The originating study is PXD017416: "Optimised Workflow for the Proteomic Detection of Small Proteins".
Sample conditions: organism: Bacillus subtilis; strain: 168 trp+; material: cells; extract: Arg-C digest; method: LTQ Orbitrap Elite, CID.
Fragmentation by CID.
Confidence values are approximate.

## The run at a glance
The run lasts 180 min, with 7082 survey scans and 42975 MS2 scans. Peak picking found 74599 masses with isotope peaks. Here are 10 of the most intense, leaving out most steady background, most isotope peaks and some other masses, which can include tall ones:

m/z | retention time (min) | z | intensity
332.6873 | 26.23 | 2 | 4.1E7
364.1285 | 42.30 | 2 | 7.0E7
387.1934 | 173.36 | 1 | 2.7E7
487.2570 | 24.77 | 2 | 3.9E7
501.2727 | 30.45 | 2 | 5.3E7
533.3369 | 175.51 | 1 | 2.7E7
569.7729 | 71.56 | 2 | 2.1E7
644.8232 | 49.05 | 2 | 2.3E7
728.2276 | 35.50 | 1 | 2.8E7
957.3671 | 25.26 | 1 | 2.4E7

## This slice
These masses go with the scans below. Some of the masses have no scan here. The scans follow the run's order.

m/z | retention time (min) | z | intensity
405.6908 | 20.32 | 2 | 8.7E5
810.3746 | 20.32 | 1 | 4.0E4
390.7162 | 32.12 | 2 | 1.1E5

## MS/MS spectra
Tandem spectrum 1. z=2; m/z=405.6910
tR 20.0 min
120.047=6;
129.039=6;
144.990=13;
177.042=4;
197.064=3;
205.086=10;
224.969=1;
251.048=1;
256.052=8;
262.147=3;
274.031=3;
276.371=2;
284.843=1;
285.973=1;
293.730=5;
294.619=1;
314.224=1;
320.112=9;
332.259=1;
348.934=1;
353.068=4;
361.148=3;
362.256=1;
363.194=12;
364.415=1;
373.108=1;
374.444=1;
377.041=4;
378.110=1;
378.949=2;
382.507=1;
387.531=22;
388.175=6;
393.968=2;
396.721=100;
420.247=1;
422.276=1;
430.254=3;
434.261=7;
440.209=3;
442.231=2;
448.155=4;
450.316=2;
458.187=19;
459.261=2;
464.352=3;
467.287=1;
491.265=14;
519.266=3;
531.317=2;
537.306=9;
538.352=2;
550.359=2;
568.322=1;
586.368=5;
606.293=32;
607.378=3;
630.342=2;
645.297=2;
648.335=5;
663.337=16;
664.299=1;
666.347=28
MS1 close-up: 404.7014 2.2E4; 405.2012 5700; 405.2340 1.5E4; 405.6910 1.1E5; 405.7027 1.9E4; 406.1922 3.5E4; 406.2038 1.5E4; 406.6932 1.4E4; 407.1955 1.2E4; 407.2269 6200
Suggested sequence: FGDGATSR
Posterior probability: 99%
Peak annotations: y(2) (262.147), y(3) (363.194), y(5) (491.265), y(6) (606.293), b(3) (320.112), y(7)-H2O (645.297)

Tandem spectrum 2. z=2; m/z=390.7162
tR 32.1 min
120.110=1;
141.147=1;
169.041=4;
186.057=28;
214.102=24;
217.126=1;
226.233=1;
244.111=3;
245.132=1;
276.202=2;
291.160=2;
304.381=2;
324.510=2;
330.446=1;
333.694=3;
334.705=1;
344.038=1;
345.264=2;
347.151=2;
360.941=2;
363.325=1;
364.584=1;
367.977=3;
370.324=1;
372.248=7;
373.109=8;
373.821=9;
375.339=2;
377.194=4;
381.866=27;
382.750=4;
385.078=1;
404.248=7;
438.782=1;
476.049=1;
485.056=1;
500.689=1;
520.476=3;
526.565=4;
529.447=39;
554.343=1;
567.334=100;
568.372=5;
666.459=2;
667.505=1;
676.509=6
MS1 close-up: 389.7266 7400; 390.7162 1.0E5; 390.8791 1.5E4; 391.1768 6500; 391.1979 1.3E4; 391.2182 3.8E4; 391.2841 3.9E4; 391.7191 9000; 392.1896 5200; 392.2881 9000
Suggested sequence: NVYISGK
Posterior probability: 95%
Peak annotations: y(3) (291.160), y(4) (404.248), y(5) (567.334), y(6)^2 (333.694), b(3) (377.194)

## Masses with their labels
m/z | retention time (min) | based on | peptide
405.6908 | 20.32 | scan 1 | FGDGATSR
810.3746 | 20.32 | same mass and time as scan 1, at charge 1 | FGDGATSR
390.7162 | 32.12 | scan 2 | NVYISGK